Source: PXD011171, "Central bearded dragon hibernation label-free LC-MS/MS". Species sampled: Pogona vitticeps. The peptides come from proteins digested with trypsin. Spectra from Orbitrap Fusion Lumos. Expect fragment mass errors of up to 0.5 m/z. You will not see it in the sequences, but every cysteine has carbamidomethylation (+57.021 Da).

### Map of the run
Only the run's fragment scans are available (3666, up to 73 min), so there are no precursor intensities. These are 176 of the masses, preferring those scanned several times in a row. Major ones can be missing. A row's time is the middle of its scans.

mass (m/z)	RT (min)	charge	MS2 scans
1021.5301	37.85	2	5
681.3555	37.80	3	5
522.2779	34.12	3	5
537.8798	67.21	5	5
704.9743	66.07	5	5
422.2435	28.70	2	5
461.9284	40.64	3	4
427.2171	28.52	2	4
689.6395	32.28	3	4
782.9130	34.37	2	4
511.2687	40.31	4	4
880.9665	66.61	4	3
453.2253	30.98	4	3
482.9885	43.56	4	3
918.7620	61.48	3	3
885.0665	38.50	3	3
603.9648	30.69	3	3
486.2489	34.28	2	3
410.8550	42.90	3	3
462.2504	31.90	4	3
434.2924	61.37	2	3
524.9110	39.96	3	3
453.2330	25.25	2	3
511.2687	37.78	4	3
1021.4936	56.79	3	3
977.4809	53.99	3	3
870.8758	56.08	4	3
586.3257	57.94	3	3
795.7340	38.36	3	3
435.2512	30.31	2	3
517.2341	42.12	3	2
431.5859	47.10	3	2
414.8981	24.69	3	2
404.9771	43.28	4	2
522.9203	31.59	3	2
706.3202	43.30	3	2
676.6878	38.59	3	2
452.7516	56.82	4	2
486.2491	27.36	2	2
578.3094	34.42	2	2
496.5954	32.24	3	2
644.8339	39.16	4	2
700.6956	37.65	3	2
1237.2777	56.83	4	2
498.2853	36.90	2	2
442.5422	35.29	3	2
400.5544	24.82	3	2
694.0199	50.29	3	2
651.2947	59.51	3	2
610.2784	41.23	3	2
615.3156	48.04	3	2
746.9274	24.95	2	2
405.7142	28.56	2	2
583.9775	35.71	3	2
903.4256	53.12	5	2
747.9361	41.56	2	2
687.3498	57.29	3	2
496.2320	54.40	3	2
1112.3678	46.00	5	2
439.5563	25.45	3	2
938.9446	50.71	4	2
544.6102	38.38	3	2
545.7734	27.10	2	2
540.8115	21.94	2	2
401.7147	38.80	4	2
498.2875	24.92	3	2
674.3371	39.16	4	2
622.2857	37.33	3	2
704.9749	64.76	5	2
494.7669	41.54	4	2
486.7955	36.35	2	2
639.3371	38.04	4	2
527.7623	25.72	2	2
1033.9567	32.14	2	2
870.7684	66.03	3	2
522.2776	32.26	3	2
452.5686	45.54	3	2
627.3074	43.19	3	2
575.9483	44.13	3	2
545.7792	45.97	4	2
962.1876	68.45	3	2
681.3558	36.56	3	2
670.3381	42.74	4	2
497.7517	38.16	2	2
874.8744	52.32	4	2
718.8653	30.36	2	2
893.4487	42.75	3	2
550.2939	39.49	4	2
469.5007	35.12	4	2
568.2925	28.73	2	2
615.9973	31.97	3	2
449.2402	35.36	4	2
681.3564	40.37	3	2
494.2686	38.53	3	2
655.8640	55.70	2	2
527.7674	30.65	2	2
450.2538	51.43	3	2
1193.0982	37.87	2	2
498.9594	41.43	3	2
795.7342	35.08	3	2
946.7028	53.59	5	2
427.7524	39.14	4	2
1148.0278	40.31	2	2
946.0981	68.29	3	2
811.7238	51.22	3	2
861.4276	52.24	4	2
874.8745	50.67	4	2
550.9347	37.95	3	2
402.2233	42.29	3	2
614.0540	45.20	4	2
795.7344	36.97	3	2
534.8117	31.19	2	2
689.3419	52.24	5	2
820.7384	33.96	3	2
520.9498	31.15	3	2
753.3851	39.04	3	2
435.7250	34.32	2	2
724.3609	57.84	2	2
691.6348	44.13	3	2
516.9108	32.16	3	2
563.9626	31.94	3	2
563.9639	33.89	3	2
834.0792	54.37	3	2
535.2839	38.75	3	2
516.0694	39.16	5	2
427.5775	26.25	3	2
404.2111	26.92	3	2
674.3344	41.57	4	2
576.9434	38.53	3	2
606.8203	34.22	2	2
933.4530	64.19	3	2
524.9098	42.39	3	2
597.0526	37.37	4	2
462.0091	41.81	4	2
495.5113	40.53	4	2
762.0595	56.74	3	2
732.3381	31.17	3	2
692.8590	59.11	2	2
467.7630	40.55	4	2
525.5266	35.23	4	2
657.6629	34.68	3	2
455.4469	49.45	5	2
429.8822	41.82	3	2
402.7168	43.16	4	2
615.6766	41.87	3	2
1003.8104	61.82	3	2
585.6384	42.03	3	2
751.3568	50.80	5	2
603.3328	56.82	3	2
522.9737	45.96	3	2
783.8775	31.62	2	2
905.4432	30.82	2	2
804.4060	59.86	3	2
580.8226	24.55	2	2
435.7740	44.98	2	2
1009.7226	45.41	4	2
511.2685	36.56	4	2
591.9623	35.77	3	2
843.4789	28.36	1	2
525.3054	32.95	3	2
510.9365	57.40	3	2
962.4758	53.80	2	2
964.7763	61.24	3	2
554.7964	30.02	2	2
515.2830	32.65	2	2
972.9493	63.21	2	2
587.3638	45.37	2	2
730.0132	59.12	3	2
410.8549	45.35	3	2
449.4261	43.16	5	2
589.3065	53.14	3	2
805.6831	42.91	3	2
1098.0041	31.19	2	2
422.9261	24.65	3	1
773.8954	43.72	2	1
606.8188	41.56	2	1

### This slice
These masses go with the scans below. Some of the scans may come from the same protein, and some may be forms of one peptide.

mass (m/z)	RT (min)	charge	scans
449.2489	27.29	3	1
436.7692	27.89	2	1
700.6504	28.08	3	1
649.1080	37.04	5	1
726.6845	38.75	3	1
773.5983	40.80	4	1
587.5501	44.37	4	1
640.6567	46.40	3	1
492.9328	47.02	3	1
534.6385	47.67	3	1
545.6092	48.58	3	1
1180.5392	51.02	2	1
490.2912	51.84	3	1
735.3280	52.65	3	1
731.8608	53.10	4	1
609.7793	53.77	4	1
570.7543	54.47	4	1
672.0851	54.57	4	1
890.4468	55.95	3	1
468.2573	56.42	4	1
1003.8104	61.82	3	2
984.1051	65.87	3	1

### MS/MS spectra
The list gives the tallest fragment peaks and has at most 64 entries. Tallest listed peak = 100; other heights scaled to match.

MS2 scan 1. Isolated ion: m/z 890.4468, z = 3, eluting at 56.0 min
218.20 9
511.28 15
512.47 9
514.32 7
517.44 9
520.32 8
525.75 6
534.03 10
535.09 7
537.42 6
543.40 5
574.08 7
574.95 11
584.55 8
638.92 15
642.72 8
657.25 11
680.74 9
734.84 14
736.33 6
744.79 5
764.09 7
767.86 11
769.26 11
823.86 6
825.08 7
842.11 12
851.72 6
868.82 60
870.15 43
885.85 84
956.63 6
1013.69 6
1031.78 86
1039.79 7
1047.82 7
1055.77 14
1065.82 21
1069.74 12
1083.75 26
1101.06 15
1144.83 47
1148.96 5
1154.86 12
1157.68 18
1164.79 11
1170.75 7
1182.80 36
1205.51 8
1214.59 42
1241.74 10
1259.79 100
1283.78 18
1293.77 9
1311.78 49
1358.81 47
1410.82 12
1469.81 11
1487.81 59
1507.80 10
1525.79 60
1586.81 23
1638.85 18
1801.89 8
Annotation:
* 868.82 = y(7)
* 1031.78 = y(8) +Y
* 1144.83 = y(9) +L
* 1259.79 = y(10) +D
* 1358.81 = y(11) +V
* 1487.81 = y(12) +E
* 744.79 = y(12)++
* 1586.81 = y(13) +V
* 1157.68 = y(20)++
* 1214.59 = y(21)++ +L
* 885.85 = b(8)
* 1083.75 = b(10) +PT
* 1182.80 = b(11) +V
* 1311.78 = b(12) +E
* 1410.82 = b(13) +V
* 1525.79 = b(14) +D
* 1638.85 = b(15) +L
* 1801.89 = b(16) +Y
* 851.72 = y(7)-NH3
* 1013.69 = y(8)-H2O
* 1241.74 = y(10)-H2O
* 1469.81 = y(12)-H2O
* 1047.82 = y(18)-H2O++
* 1205.51 = y(21)-H2O++
* 1065.82 = b(10)-H2O
* 1164.79 = b(11)-H2O
* 1293.77 = b(12)-H2O
* 1507.80 = b(14)-H2O
* 1055.77 = a(10)
Candidate: EILDSRGNPTVEVDLYTEKGMFR (confidence 99%)
Source protein: Alpha-enolase (ENO2, A0A6J0UNW7)

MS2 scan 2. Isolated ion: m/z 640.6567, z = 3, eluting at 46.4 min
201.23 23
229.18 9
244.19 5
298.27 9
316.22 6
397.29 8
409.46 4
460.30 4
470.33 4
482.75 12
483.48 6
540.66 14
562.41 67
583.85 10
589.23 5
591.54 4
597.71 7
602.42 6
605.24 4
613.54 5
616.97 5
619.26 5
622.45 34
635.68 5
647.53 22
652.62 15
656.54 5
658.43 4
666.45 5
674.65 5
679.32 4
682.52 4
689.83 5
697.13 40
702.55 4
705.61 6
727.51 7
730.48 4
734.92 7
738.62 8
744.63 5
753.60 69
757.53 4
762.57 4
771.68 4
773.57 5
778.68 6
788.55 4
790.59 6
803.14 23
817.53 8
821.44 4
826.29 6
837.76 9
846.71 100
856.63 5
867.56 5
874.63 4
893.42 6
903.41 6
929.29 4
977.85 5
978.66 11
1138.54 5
Annotation:
* 460.30 = y(3) +RER
* 482.75 = y(7)++
* 540.66 = y(8)++ +D
* 647.53 = y(10)++ +VD
* 697.13 = y(11)++ +V
* 753.60 = y(12)++ +L
* 803.14 = y(13)++ +V
* 846.71 = y(14)++ +S
* 229.18 = b(2) +DI
* 316.22 = b(3) +S
* 666.45 = b(12)++
* 298.27 = b(3)-H2O
* 397.29 = b(4)-H2O
* 201.23 = a(2)
* 837.76 = y(14)-H2O++ or y(14)-NH3++
Candidate: DISVLVVDDTHHERER (confidence 99%)
Source protein: 2',3'-cyclic-nucleotide 3'-phosphodiesterase (CNP, A0A6J0V362)

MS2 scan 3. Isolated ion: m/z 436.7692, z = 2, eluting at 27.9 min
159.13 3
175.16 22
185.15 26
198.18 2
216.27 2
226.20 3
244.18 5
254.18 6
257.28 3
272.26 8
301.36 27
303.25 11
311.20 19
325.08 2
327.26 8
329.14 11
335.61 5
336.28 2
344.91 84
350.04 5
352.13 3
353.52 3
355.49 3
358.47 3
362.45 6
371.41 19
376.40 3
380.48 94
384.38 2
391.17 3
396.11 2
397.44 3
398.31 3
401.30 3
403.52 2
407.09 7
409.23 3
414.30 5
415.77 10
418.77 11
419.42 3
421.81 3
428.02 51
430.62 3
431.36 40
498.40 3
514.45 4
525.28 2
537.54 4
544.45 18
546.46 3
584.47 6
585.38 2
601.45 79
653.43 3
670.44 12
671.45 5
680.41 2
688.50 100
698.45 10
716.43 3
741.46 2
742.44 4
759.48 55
Annotation:
* 175.16 = y(1) +R
* 303.25 = y(2) +K
* 431.36 = y(3) +K
* 544.45 = y(4) +I
* 601.45 = y(5) +G
* 301.36 = y(5)++
* 688.50 = y(6) +S
* 344.91 = y(6)++
* 759.48 = y(7) +A
* 380.48 = y(7)++
* 185.15 = b(2) +[Acetyl]-AA
* 272.26 = b(3) +S
* 329.14 = b(4) +G
* 698.45 = b(7) +IKK
* 584.47 = y(5)-NH3
* 371.41 = y(7)-H2O++
* 254.18 = b(3)-H2O
* 311.20 = b(4)-H2O
* 680.41 = b(7)-H2O
* 244.18 = a(3)
* 670.44 = y(6)-H2O or a(7)
* 428.02 = p-H2O++
* 585.38 = y(5)-NH3 13C
Candidate: [Acetyl]-AASGIKKR (confidence 99%)
Source protein: Large neutral amino acids transporter small subunit 1 (SLC7A5, A0A6J0T691)

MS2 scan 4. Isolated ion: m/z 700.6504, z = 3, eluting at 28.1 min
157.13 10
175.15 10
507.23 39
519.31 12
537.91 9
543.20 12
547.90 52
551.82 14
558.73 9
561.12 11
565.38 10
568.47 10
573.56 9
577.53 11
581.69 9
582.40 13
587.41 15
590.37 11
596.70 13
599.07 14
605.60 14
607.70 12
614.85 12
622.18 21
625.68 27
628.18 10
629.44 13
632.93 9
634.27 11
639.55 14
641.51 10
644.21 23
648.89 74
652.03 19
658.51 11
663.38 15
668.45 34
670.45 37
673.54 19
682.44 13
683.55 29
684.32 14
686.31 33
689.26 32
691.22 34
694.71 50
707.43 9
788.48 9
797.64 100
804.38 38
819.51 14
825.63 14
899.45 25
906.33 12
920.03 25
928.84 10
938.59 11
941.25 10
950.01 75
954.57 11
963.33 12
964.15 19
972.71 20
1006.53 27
Annotation:
* 175.15 = y(1) +R
* 507.23 = y(5)
* 622.18 = y(6) +D
* 938.59 = y(9) +SQT
* 547.90 = y(10)++ +R
* 648.89 = y(12)++ +SD
* 804.38 = b(7)
* 581.69 = b(10)++ +SDR
* 797.64 = b(14)++
* 920.03 = b(17)++ +SSA
* 963.33 = b(18)++ +S
* 788.48 = b(14)-H2O++
* 954.57 = b(18)-H2O++
* 157.13 = a(2) or y(1)-H2O
* 605.60 = y(11)++ or y(16)+++
* 689.26 = b(6) or b(12)++
* 694.71 = p-H2O+++
Candidate: AITCSRDSDRSQTDSSASR (confidence 99%)
Source protein: Tectonin beta-propeller repeat-containing protein 1 isoform X1 (TECPR1, A0ABM5EZ52)

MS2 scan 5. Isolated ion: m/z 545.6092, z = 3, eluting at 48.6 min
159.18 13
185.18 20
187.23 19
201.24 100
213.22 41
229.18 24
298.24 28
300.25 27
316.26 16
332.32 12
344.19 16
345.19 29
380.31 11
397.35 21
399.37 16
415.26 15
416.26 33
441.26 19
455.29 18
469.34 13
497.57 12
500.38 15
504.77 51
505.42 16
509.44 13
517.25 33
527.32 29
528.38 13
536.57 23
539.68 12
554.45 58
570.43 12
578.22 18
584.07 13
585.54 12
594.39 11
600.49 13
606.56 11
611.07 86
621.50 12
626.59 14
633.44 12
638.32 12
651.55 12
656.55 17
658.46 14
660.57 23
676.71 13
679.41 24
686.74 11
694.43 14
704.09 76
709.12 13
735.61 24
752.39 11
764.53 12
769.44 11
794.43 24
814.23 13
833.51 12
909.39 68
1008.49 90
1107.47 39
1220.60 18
Compared with scan 2, the neutral mass is about 285.14 Da lighter. The peaks in common include that scan's b(2) and b(3). Shifted by that mass, divided by the ion's charge: scan 2's y(10)++ to 504.77 (y(8)++ here), y(11)++ to 554.45 (y(9)++ here), y(12)++ to 611.07 (y(10)++ here), y(13)++ to 660.57 (y(11)++ here), y(14)++ to 704.09 (y(12)++ here).
Annotation:
* 441.26 = y(3) +HER
* 578.22 = y(4) +H
* 679.41 = y(5) +T
* 794.43 = y(6) +D
* 909.39 = y(7) +D
* 455.29 = y(7)++
* 1008.49 = y(8) +V
* 504.77 = y(8)++
* 1107.47 = y(9) +V
* 554.45 = y(9)++
* 1220.60 = y(10) +L
* 611.07 = y(10)++
* 660.57 = y(11)++ +V
* 704.09 = y(12)++ +S
* 229.18 = b(2) +DI
* 316.26 = b(3) +S
* 415.26 = b(4) +V
* 651.55 = y(11)-H2O++
* 201.24 = a(2)
* 500.38 = a(5)
* 539.68 = p-H2O+++
Candidate: DISVLVVDDTHHER (confidence 99%)
Source protein: 2',3'-cyclic-nucleotide 3'-phosphodiesterase (CNP, A0A6J0V362)

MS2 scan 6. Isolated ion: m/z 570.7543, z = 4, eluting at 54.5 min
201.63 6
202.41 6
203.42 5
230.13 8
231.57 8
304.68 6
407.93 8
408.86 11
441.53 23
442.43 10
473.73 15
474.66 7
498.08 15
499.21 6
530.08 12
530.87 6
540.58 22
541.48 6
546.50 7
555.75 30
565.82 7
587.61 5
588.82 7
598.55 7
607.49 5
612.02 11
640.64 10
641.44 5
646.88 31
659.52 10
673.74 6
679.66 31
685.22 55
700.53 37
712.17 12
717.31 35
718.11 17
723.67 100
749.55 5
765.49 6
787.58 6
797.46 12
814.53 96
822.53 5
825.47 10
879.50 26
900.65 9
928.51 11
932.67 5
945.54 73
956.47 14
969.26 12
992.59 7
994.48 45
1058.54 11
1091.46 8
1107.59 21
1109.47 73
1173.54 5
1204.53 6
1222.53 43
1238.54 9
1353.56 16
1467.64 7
Annotation:
* 441.53 = y(3) +HER
* 540.58 = y(4) +V
* 700.53 = y(5) +C
* 814.53 = y(6) +N
* 407.93 = y(6)++
* 945.54 = y(7) +M
* 1058.54 = y(8) +L
* 530.08 = y(8)++
* 1173.54 = y(9) +D
* 587.61 = y(9)++
* 969.26 = y(15)++
* 1107.59 = b(9)
* 1222.53 = b(10) +D
* 612.02 = b(10)++
* 797.46 = y(6)-NH3
* 928.51 = y(7)-NH3
* 640.64 = y(15)-H2O+++
* 659.52 = b(11)-H2O++
* 541.48 = y(4) 13C
Candidate: IDDGYRLCNDLMNCVHER (confidence 99%)
Source protein: Protein kinase C and casein kinase substrate in neurons protein 1 isoform X1 (PACSIN1, A0ABM5G786)

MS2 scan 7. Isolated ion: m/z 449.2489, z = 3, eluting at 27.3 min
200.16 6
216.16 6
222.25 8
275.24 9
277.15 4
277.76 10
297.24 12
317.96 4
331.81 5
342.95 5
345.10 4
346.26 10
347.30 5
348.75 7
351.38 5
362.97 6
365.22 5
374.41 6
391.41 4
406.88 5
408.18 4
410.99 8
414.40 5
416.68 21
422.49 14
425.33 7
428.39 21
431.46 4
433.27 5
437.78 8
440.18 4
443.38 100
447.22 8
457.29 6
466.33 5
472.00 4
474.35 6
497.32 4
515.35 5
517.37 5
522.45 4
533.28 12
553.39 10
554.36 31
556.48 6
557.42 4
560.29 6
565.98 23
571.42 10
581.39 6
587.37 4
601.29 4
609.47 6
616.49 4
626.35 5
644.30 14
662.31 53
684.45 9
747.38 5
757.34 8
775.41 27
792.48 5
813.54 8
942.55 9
Annotation:
* 275.24 = y(2) +KK
* 346.26 = y(3) +A
* 571.42 = y(5) +QP
* 684.45 = y(6) +I
* 813.54 = y(7) +E
* 942.55 = y(8) +E
* 522.45 = y(9)++ +T
* 565.98 = y(10)++ +S
* 216.16 = b(2) +SK
* 533.28 = b(5) +STE
* 662.31 = b(6) +E
* 331.81 = b(6)++
* 775.41 = b(7) +I
* 425.33 = y(4)-H2O
* 553.39 = y(5)-H2O
* 554.36 = y(5)-NH3
* 644.30 = b(6)-H2O
* 757.34 = b(7)-H2O
Candidate: SKSTEEIQPAKK (confidence 99%)
Source protein: Regulator of G-protein signaling 14 isoform X2 (RGS14, A0ABM5FKT1)

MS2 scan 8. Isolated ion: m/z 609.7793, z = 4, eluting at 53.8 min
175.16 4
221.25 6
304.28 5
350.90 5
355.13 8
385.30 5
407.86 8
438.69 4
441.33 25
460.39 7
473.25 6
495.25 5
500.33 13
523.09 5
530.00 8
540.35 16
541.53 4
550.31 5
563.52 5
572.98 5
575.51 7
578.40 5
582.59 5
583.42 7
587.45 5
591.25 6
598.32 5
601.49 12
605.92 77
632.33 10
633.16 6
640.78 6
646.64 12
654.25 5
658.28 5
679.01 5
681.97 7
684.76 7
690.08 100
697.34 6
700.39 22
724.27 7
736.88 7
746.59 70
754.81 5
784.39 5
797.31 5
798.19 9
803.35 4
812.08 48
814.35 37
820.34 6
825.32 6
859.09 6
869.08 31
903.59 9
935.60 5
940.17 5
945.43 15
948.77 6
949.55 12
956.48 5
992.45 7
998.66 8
Against scan 6, the neutral mass is about 156.10 Da heavier. Shared peaks include scan 6's y(3), y(4), y(5), y(6), y(7) and y(9)++. Shifted by that mass, divided by the ion's charge: scan 6's b(10)++ to 690.08 (b(11)++ here).
Annotation:
* 175.16 = y(1) +R
* 304.28 = y(2) +E
* 441.33 = y(3) +H
* 540.35 = y(4) +V
* 700.39 = y(5) +C
* 814.35 = y(6) +N
* 945.43 = y(7) +M
* 587.45 = y(9)++ +DL
* 859.09 = y(13)++
* 646.64 = y(15)+++ +GY
* 385.30 = b(3) +RID
* 500.33 = b(4) +D
* 575.51 = b(9)++
* 632.33 = b(10)++ +N
* 690.08 = b(11)++ +D
* 746.59 = b(12)++ +L
* 812.08 = b(13)++ +M
* 869.08 = b(14)++ +N
* 998.66 = b(16)++ +CV
* 541.53 = y(4) 13C
Candidate: RIDDGYRLCNDLMNCVHER (confidence 99%)
Source protein: Protein kinase C and casein kinase substrate in neurons protein 1 isoform X1 (PACSIN1, A0ABM5G786)

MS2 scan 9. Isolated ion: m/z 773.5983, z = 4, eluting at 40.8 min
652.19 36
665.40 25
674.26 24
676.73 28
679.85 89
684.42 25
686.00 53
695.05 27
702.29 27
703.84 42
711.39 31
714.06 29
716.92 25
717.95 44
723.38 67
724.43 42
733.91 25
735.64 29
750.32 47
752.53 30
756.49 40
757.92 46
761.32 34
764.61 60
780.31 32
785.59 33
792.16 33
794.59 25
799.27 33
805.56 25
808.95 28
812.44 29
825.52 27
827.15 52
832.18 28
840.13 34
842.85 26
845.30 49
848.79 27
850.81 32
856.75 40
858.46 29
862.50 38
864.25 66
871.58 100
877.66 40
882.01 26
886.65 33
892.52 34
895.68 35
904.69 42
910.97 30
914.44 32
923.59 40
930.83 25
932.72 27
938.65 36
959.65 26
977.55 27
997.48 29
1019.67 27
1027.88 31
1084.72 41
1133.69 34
Annotation:
* 825.52 = y(9)
* 977.55 = b(18)++
* 1027.88 = b(19)++ +T
* 1084.72 = b(20)++ +I
Candidate: SRSDNSSHPQKDEGDSPETIVSSGNVTSSS (confidence 55%)
Source protein: Sphingosine 1-phosphate receptor 1 (S1PR1, A0A6J0T740), if the peptide is right

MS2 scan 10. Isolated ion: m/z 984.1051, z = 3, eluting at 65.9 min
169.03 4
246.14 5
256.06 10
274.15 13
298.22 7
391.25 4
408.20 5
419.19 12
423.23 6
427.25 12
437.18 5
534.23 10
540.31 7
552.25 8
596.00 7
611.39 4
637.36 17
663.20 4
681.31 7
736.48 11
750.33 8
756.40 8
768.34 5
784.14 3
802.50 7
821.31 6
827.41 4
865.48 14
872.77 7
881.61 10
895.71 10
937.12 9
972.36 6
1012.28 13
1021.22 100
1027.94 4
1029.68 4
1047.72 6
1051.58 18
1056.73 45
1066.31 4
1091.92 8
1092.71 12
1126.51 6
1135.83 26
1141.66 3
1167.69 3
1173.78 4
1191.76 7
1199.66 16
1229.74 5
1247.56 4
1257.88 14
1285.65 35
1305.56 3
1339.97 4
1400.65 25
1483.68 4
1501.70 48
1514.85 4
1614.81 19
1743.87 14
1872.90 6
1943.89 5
Annotation:
* 637.36 = y(5)
* 736.48 = y(6) +V
* 865.48 = y(7) +E
* 1051.58 = y(8) +W
* 1285.65 = y(10) +SF
* 1400.65 = y(11) +D
* 1501.70 = y(12) +T
* 1614.81 = y(13) +I
* 1743.87 = y(14) +E
* 1872.90 = y(15) +E
* 937.12 = y(15)++
* 1943.89 = y(16) +A
* 972.36 = y(16)++
* 1021.22 = y(17)++ +P
* 1056.73 = y(18)++ +A
* 1091.92 = y(19)++ +A
* 1135.83 = y(20)++ +S
* 1257.88 = y(22)++ +DE
* 274.15 = b(3) +[Acetyl]-SGS
* 437.18 = b(4) +Y
* 552.25 = b(5) +D
* 681.31 = b(6) +E
* 768.34 = b(7) +S
* 1483.68 = y(12)-H2O
* 1012.28 = y(17)-H2O++
* 1047.72 = y(18)-H2O++
* 169.03 = b(2)-H2O
* 256.06 = b(3)-H2O
* 419.19 = b(4)-H2O
* 534.23 = b(5)-H2O
* 663.20 = b(6)-H2O
* 750.33 = b(7)-H2O
* 821.31 = b(8)-H2O
* 246.14 = a(3)
Candidate: [Acetyl]-SGSYDESAAPAEEITDSFWEVGNYKR (confidence 99%)
Source protein: Protein kinase C and casein kinase substrate in neurons protein 1 isoform X1 (PACSIN1, A0ABM5G786)

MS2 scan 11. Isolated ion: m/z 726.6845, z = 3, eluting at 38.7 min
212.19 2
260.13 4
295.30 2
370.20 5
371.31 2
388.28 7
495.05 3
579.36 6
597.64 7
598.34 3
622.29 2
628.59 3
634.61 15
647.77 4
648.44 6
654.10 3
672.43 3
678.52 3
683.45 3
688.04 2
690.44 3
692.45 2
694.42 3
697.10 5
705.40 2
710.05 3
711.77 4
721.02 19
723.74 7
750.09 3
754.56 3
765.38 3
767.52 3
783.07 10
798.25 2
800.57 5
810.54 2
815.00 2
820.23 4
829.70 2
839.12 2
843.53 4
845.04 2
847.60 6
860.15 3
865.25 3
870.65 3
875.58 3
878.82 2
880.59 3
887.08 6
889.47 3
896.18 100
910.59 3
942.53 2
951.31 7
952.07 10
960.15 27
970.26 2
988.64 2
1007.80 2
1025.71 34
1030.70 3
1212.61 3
Annotation:
* 579.36 = y(5)
* 694.42 = y(6) +D
* 765.38 = y(7) +A
* 754.56 = y(14)++
* 783.07 = y(15)++ +G
* 847.60 = y(16)++ +E
* 896.18 = y(17)++ +P
* 960.15 = y(18)++ +Q
* 1025.71 = y(19)++ +M
* 260.13 = b(2) +KM
* 388.28 = b(3) +Q
* 800.57 = b(15)++
* 634.61 = y(18)-H2O+++
* 370.20 = b(3)-H2O
* 721.02 = p-H2O+++
Candidate: KMQPEGNSLGSQRADSMSVR (confidence 99%)
Source protein: Liprin-alpha-3 isoform X1 (PPFIA3, A0A6J0TQA8)

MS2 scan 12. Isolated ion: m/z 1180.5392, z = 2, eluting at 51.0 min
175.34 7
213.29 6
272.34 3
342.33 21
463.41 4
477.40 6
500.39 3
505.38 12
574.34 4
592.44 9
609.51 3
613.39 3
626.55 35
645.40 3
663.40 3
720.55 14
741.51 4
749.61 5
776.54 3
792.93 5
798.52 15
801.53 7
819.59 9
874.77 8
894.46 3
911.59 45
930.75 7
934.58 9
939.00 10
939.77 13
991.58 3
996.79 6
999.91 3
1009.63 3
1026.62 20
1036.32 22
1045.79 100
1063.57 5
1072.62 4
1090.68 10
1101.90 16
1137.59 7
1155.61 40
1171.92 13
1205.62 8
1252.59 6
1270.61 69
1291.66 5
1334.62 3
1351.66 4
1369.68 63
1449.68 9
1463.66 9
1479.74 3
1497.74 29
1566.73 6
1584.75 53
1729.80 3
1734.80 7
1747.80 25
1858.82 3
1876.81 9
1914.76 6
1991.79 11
Annotation:
* 175.34 = y(1) +R
* 463.41 = y(3) +CK
* 626.55 = y(4) +Y
* 741.51 = y(5) +D
* 798.52 = y(6) +G
* 911.59 = y(7) +L
* 1026.62 = y(8) +D
* 1155.61 = y(9) +E
* 1270.61 = y(10) +D
* 1369.68 = y(11) +V
* 1497.74 = y(12) +K
* 749.61 = y(12)++
* 1584.75 = y(13) +S
* 792.93 = y(13)++
* 1747.80 = y(14) +Y
* 874.77 = y(14)++
* 1876.81 = y(15) +E
* 939.00 = y(15)++
* 1991.79 = y(16) +D
* 996.79 = y(16)++
* 1101.90 = y(18)++ +IP
* 272.34 = b(3) +SAI
* 613.39 = b(6) +PDE
* 776.54 = b(7) +Y
* 991.58 = b(9) +SK
* 1090.68 = b(10) +V
* 1205.62 = b(11) +D
* 1334.62 = b(12) +E
* 1449.68 = b(13) +D
* 1734.80 = b(16) +LGD
* 609.51 = y(4)-NH3
* 894.46 = y(7)-NH3
* 1009.63 = y(8)-NH3
* 1137.59 = y(9)-H2O
* 1252.59 = y(10)-H2O
* 1351.66 = y(11)-H2O
* 1479.74 = y(12)-H2O
* 1566.73 = y(13)-H2O
* 1729.80 = y(14)-H2O
* 1858.82 = y(15)-H2O
* 1036.32 = y(17)-H2O++
* 1072.62 = b(10)-H2O
* 1171.92 = p-H2O++
Candidate: SAIPDEYSKVDEDLGDYCKR (confidence 99%)
Source protein: 2',3'-cyclic-nucleotide 3'-phosphodiesterase (CNP, A0A6J0V362)

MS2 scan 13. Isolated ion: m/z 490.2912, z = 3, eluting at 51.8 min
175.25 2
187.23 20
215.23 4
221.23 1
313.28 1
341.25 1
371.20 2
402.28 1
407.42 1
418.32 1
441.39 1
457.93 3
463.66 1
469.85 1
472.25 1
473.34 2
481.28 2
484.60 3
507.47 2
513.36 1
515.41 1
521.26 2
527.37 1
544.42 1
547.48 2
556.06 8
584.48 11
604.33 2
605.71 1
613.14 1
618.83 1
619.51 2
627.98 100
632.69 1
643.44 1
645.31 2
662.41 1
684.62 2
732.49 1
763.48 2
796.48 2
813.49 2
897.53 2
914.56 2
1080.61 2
Annotation:
* 457.93 = y(9)++
* 556.06 = y(11)++ +PV
* 371.20 = y(11)+++
* 584.48 = y(12)++ +G
* 627.98 = y(13)++ +S
* 215.23 = b(2) +TI
* 187.23 = a(2)
* 484.60 = p-H2O+++
Candidate: TISGPVTGLVAAARR (confidence 99%)
Source protein: Caskin-1 isoform X1 (CASKIN1, A0ABM5EZ74)

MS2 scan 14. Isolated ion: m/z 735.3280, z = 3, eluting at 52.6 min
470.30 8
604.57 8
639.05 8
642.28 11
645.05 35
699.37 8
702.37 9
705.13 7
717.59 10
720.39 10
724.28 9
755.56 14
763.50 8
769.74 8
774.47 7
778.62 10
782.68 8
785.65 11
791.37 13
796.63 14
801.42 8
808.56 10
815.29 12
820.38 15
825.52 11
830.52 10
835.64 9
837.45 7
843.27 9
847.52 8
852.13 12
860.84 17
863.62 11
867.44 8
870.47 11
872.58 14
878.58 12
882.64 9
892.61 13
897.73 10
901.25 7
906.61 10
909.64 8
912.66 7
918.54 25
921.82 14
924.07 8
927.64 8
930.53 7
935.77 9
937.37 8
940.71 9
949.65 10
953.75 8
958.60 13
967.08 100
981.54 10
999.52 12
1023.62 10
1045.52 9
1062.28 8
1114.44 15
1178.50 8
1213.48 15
Against scan 12, the neutral mass is about 156.10 Da lighter. Shifted by that mass: scan 12's y(4) to 470.30 (y(3) here), y(6) to 642.28 (y(5) here), y(7) to 755.56 (y(6) here), y(8) to 870.47 (y(7) here), y(9) to 999.52 (y(8) here).
Annotation:
* 470.30 = y(3) +YCK
* 642.28 = y(5) +GD
* 755.56 = y(6) +L
* 870.47 = y(7) +D
* 999.52 = y(8) +E
* 1114.44 = y(9) +D
* 1213.48 = y(10) +V
* 796.63 = y(13)++ +YSK
* 860.84 = y(14)++ +E
* 918.54 = y(15)++ +D
* 967.08 = y(16)++ +P
* 645.05 = y(16)+++
* 1023.62 = y(17)++ +I
* 863.62 = b(8)
* 949.65 = b(17)++
* 981.54 = y(8)-H2O
* 909.64 = y(15)-H2O++
Candidate: SAIPDEYSKVDEDLGDYCK (confidence 99%)
Source protein: 2',3'-cyclic-nucleotide 3'-phosphodiesterase (CNP, A0A6J0V362)

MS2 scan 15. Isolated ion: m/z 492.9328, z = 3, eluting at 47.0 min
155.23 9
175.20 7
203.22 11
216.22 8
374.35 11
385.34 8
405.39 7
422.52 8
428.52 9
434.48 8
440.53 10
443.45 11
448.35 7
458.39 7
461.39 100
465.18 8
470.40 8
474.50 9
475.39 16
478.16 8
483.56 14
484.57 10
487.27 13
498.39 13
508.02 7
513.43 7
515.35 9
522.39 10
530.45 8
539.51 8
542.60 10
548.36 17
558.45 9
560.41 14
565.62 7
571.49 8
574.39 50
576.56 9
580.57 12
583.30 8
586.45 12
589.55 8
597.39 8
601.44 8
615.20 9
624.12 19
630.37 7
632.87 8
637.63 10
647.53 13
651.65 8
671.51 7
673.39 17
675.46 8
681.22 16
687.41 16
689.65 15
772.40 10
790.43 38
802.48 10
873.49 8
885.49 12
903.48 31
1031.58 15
Annotation:
* 175.20 = y(1) +R
* 374.35 = y(3) +QA
* 461.39 = y(4) +S
* 574.39 = y(5) +I
* 687.41 = y(6) +L
* 802.48 = y(7) +D
* 873.49 = y(8) +A
* 1031.58 = y(10) +SA
* 580.57 = y(11)++ +K
* 624.12 = y(12)++ +S
* 689.65 = y(13)++ +M
* 675.46 = b(7)
* 790.43 = b(8) +D
* 903.48 = b(9) +L
* 571.49 = y(11)-H2O++
* 515.35 = b(5)-H2O
* 772.40 = b(8)-H2O
* 885.49 = b(9)-H2O
* 443.45 = b(9)-H2O++
* 203.22 = a(2)
* 487.27 = p-H2O+++
Candidate: VMSKSAADLISQAR (confidence 99%)
Source protein: Dihydropyrimidinase-related protein 3 isoform X1 (DPYSL3, A0A6J0UNJ9)

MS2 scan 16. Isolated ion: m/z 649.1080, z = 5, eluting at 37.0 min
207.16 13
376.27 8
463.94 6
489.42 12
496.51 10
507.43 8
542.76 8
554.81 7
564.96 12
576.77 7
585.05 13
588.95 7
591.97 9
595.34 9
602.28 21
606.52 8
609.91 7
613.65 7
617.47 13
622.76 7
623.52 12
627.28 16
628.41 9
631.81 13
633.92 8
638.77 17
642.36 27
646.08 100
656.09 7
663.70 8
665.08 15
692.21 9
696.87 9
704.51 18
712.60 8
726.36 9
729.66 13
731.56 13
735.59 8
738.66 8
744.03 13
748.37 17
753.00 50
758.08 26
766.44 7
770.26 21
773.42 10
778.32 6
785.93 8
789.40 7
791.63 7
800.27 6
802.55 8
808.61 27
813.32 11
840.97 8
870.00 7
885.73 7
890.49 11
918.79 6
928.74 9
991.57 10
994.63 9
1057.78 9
Annotation:
* 376.27 = y(3) +NSR
* 489.42 = y(4) +I
* 617.47 = y(5) +K
* 704.51 = y(6) +S
* 890.49 = y(8) +SV
* 991.57 = y(9) +T
* 496.51 = y(9)++
* 564.96 = y(10)++ +H
* 665.08 = y(12)++ +EA
* 729.66 = y(13)++ +E
* 758.08 = y(14)++ +G
* 994.63 = y(18)++
* 663.70 = y(18)+++
* 744.03 = y(20)+++ +LK
* 885.73 = y(24)+++
* 928.74 = y(25)+++ +E
* 789.40 = b(7)
* 463.94 = b(8)++ +H
* 507.43 = b(9)++ +S
* 1057.78 = b(19)++
* 791.63 = b(14)-H2O++
* 207.16 = a(2)
Candidate: SFSHESNHSLKSEEQGEEAHTSVSKINSR (confidence 99%)
Source protein: Protein PRRC2C isoform X1 (PRRC2C, A0A6J0U2U6)

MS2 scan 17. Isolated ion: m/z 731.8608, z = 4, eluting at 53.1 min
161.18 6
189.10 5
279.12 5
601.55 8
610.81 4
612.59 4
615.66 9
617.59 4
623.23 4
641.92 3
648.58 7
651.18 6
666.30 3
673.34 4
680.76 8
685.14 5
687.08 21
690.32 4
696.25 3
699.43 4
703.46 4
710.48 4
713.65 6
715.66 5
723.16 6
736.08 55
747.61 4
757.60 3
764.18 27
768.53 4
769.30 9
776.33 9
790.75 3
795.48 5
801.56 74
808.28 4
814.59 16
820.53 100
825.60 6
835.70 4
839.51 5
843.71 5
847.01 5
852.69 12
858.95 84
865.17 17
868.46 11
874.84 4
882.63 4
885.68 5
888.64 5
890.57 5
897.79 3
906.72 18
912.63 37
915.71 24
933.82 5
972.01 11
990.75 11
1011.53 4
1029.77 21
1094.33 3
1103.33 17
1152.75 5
Annotation:
* 673.34 = y(6)
* 715.66 = y(15)++
* 764.18 = y(16)++ +P
* 814.59 = y(17)++ +T
* 865.17 = y(18)++ +T
* 915.71 = y(19)++ +T
* 972.01 = y(20)++ +L
* 1029.77 = y(21)++ +D
* 687.08 = y(21)+++
* 1103.33 = y(22)++ +F
* 736.08 = y(22)+++
* 1152.75 = y(23)++ +V
* 801.56 = y(24)+++ +P
* 820.53 = y(25)+++ +G
* 189.10 = b(2) +GM
* 852.69 = y(26)-H2O+++
* 161.18 = a(2)
Candidate: GMYDGPVFDLTTTPKGGTPAGSTRGSPTR (confidence 99%)
Source protein: Dihydropyrimidinase-related protein 3 isoform X1 (DPYSL3, A0A6J0UNJ9)

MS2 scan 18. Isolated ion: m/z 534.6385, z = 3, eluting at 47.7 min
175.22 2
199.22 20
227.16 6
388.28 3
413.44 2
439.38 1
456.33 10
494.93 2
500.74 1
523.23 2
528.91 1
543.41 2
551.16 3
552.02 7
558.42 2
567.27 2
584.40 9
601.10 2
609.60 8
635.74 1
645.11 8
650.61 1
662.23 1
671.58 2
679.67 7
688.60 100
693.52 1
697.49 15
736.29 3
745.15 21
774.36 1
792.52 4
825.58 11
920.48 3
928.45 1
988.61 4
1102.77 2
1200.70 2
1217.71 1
Annotation:
* 456.33 = y(4)
* 584.40 = y(5) +Q
* 697.49 = y(6) +I
* 825.58 = y(7) +K
* 988.61 = y(8) +Y
* 552.02 = y(9)++ +N
* 1217.71 = y(10) +D
* 609.60 = y(10)++
* 645.11 = y(11)++ +A
* 688.60 = y(12)++ +S
* 745.15 = y(13)++ +I
* 227.16 = b(2) +II
* 199.22 = a(2)
Candidate: IISADNYKIQPAIR (confidence 99%)
Source protein: 2',3'-cyclic-nucleotide 3'-phosphodiesterase (CNP, A0A6J0V362)

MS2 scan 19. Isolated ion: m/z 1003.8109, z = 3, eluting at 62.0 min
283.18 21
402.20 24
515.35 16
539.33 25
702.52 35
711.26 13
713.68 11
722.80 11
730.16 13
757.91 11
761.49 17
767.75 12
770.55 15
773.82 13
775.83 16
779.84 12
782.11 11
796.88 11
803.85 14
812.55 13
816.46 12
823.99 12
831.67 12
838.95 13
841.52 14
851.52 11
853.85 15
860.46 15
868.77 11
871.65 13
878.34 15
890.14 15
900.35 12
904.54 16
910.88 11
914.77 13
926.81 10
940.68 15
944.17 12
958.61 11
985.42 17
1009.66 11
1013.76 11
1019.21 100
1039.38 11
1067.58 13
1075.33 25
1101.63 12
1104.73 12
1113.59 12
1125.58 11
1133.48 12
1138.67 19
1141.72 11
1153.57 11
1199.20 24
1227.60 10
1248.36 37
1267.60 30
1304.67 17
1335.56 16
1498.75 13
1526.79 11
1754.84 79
Annotation:
* 539.33 = y(5)
* 702.52 = y(6) +Y
* 904.54 = y(8) +SD
* 1138.67 = y(10) +SF
* 1267.60 = y(11) +E
* 1526.79 = y(13) +CV
* 1754.84 = y(15) +PM
* 878.34 = y(15)++
* 1019.21 = y(18)++ +PGK
* 1248.36 = y(22)++
* 1304.67 = y(23)++ +I
* 402.20 = b(5)
* 515.35 = b(6) +I
* 860.46 = b(9) +VDM
Candidate: SGDAAIVDMIPGKPMCVESFSDYPPLGR (confidence 90%)
Source protein: Elongation factor 1-alpha (EEF1A1, A0A6J0T3F0)

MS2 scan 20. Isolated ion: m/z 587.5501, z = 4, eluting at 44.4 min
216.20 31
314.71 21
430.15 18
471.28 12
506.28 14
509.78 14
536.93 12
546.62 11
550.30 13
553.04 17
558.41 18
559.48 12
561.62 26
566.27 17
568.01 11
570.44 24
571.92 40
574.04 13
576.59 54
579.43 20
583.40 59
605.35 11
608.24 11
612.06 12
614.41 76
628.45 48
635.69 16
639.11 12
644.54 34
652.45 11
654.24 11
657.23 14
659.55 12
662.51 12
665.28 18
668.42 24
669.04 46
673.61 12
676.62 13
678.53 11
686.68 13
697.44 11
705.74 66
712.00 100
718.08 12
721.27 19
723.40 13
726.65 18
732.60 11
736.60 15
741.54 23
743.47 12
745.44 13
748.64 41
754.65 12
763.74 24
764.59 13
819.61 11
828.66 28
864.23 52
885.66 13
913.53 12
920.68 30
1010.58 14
Annotation:
* 628.45 = y(5)
* 741.54 = y(6) +L
* 913.53 = y(8) +AT
* 1010.58 = y(9) +P
* 828.66 = y(15)++
* 864.23 = y(16)++ +A
* 576.59 = y(16)+++
* 920.68 = y(17)++ +L
* 216.20 = b(2) +SQ
* 561.62 = b(10)++
* 718.08 = b(13)++ +ESP
* 583.40 = p-H2O++++
Candidate: SQEYLAEDGKESPATLPKEVR (confidence 99%)
Source protein: Caskin-1 isoform X1 (CASKIN1, A0ABM5EZ74)

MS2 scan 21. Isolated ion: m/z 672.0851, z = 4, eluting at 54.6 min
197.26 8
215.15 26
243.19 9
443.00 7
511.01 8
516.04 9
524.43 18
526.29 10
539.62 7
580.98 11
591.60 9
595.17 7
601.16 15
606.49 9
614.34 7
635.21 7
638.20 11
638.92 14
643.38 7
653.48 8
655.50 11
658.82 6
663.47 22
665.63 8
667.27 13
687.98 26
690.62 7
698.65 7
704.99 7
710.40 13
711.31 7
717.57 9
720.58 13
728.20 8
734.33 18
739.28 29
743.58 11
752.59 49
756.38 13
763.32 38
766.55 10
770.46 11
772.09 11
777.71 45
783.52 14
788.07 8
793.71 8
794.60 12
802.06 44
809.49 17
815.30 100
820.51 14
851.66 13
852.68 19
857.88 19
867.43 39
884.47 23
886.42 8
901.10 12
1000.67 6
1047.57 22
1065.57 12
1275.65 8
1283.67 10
Compared with scan 1, the neutral mass is about 15.99 Da heavier. Shifted by that mass, divided by the ion's charge: that scan's y(7) to 884.47, y(8) to 1047.57, y(10) to 1275.65, y(12)++ to 752.59.
Annotation:
* 526.29 = y(4)
* 783.52 = y(6) +EK
* 884.47 = y(7) +T
* 443.00 = y(7)++
* 1047.57 = y(8) +Y
* 524.43 = y(8)++
* 580.98 = y(9)++ +L
* 1275.65 = y(10) +D
* 687.98 = y(11)++ +V
* 752.59 = y(12)++ +E
* 802.06 = y(13)++ +V
* 852.68 = y(14)++ +T
* 901.10 = y(15)++ +P
* 601.16 = y(15)+++
* 710.40 = y(18)+++ +RGN
* 739.28 = y(19)+++ +S
* 777.71 = y(20)+++ +D
* 815.30 = y(21)+++ +L
* 243.19 = b(2) +EI
* 763.32 = b(14)++
* 1065.57 = b(10)-H2O
* 215.15 = a(2)
* 743.58 = y(12)-H2O++ or a(7)
* 867.43 = b(8)-H2O or y(7)-NH3
Candidate: EILDSRGNPTVEVDLYTEKGM[Oxidation]FR (confidence 99%)
Source protein: Alpha-enolase (ENO2, A0A6J0UNW7)

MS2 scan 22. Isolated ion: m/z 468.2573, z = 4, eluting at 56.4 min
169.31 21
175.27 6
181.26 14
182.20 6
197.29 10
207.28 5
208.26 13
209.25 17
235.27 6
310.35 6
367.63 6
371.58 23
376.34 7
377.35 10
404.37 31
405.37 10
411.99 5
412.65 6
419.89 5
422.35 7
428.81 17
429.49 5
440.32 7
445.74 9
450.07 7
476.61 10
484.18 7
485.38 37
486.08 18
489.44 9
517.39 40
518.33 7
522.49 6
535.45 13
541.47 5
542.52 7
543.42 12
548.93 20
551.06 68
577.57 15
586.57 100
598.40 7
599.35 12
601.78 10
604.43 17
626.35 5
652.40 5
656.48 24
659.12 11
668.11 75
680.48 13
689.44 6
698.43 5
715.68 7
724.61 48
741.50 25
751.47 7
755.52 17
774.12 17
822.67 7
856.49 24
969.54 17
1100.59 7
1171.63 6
Annotation:
* 181.26 = y(3)++ +LTK
* 517.39 = y(4) +R
* 604.43 = y(5) +S
* 741.50 = y(6) +H
* 856.49 = y(7) +D
* 428.81 = y(7)++
* 969.54 = y(8) +L
* 485.38 = y(8)++
* 1100.59 = y(9) +M
* 551.06 = y(9)++
* 1171.63 = y(10) +A
* 586.57 = y(10)++
* 668.11 = y(11)++ +Y
* 445.74 = y(11)+++
* 724.61 = y(12)++ +L
* 774.12 = y(13)++ +V
* 822.67 = y(14)++ +P
* 548.93 = y(14)+++
* 422.35 = b(4)
* 535.45 = b(5) +L
* 698.43 = b(6) +Y
* 577.57 = y(10)-H2O++
* 659.12 = y(11)-H2O++
* 680.48 = b(6)-H2O
* 751.47 = b(7)-H2O
Candidate: QPPVLYAMLDHSRLTK via the M+1 peak (confidence 90%)
Source protein: Myelin protein P0 (MPZ, A0A6J0U461)

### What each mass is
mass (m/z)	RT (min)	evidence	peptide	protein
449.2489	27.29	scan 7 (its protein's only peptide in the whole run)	SKSTEEIQPAKK	RGS14 (rests on one peptide)
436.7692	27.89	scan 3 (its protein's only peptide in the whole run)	[Acetyl]-AASGIKKR	SLC7A5 (rests on one peptide)
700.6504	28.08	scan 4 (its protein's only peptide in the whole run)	AITCSRDSDRSQTDSSASR	TECPR1 (rests on one peptide)
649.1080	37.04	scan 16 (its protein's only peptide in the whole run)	SFSHESNHSLKSEEQGEEAHTSVSKINSR	PRRC2C (rests on one peptide)
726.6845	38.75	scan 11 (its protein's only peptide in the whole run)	KMQPEGNSLGSQRADSMSVR	PPFIA3 (rests on one peptide)
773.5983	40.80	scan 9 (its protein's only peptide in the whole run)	SRSDNSSHPQKDEGDSPETIVSSGNVTSSS (uncertain)	S1PR1, if the peptide is right (rests on one peptide)
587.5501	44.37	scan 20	SQEYLAEDGKESPATLPKEVR	CASKIN1
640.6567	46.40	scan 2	DISVLVVDDTHHERER	CNP
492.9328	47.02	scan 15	VMSKSAADLISQAR	DPYSL3
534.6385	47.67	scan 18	IISADNYKIQPAIR	CNP
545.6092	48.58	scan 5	DISVLVVDDTHHER	CNP
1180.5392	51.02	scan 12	SAIPDEYSKVDEDLGDYCKR	CNP
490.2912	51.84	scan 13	TISGPVTGLVAAARR	CASKIN1
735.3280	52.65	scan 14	SAIPDEYSKVDEDLGDYCK	CNP
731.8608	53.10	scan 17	GMYDGPVFDLTTTPKGGTPAGSTRGSPTR	DPYSL3
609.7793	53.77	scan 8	RIDDGYRLCNDLMNCVHER	PACSIN1
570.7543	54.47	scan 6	IDDGYRLCNDLMNCVHER	PACSIN1
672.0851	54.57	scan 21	EILDSRGNPTVEVDLYTEKGM[Oxidation]FR	ENO2
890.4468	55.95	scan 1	EILDSRGNPTVEVDLYTEKGMFR	ENO2
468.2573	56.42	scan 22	QPPVLYAMLDHSRLTK via the M+1 peak	MPZ
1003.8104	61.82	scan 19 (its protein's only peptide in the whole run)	SGDAAIVDMIPGKPMCVESFSDYPPLGR	EEF1A1 (rests on one peptide)
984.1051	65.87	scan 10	[Acetyl]-SGSYDESAAPAEEITDSFWEVGNYKR	PACSIN1

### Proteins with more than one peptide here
- Scans 2, 5, 12, 14 and 18: 5 peptides of 2',3'-cyclic-nucleotide 3'-phosphodiesterase (CNP, A0A6J0V362). These scans cover residues 121-170 of its 464 residues.
- Scans 6, 8 and 10: 3 peptides of Protein kinase C and casein kinase substrate in neurons protein 1 isoform X1 (PACSIN1, A0ABM5G786). These scans cover residues 2-27 and 31-49 of its 445 residues.
- Scans 13 and 20: 2 peptides of Caskin-1 isoform X1 (CASKIN1, A0ABM5EZ74). These scans cover residues 835-855 and 1188-1202 of its 1568 residues.
- Scans 15 and 17: 2 peptides of Dihydropyrimidinase-related protein 3 isoform X1 (DPYSL3, A0A6J0UNJ9). These scans cover residues 356-369 and 598-626 of its 671 residues.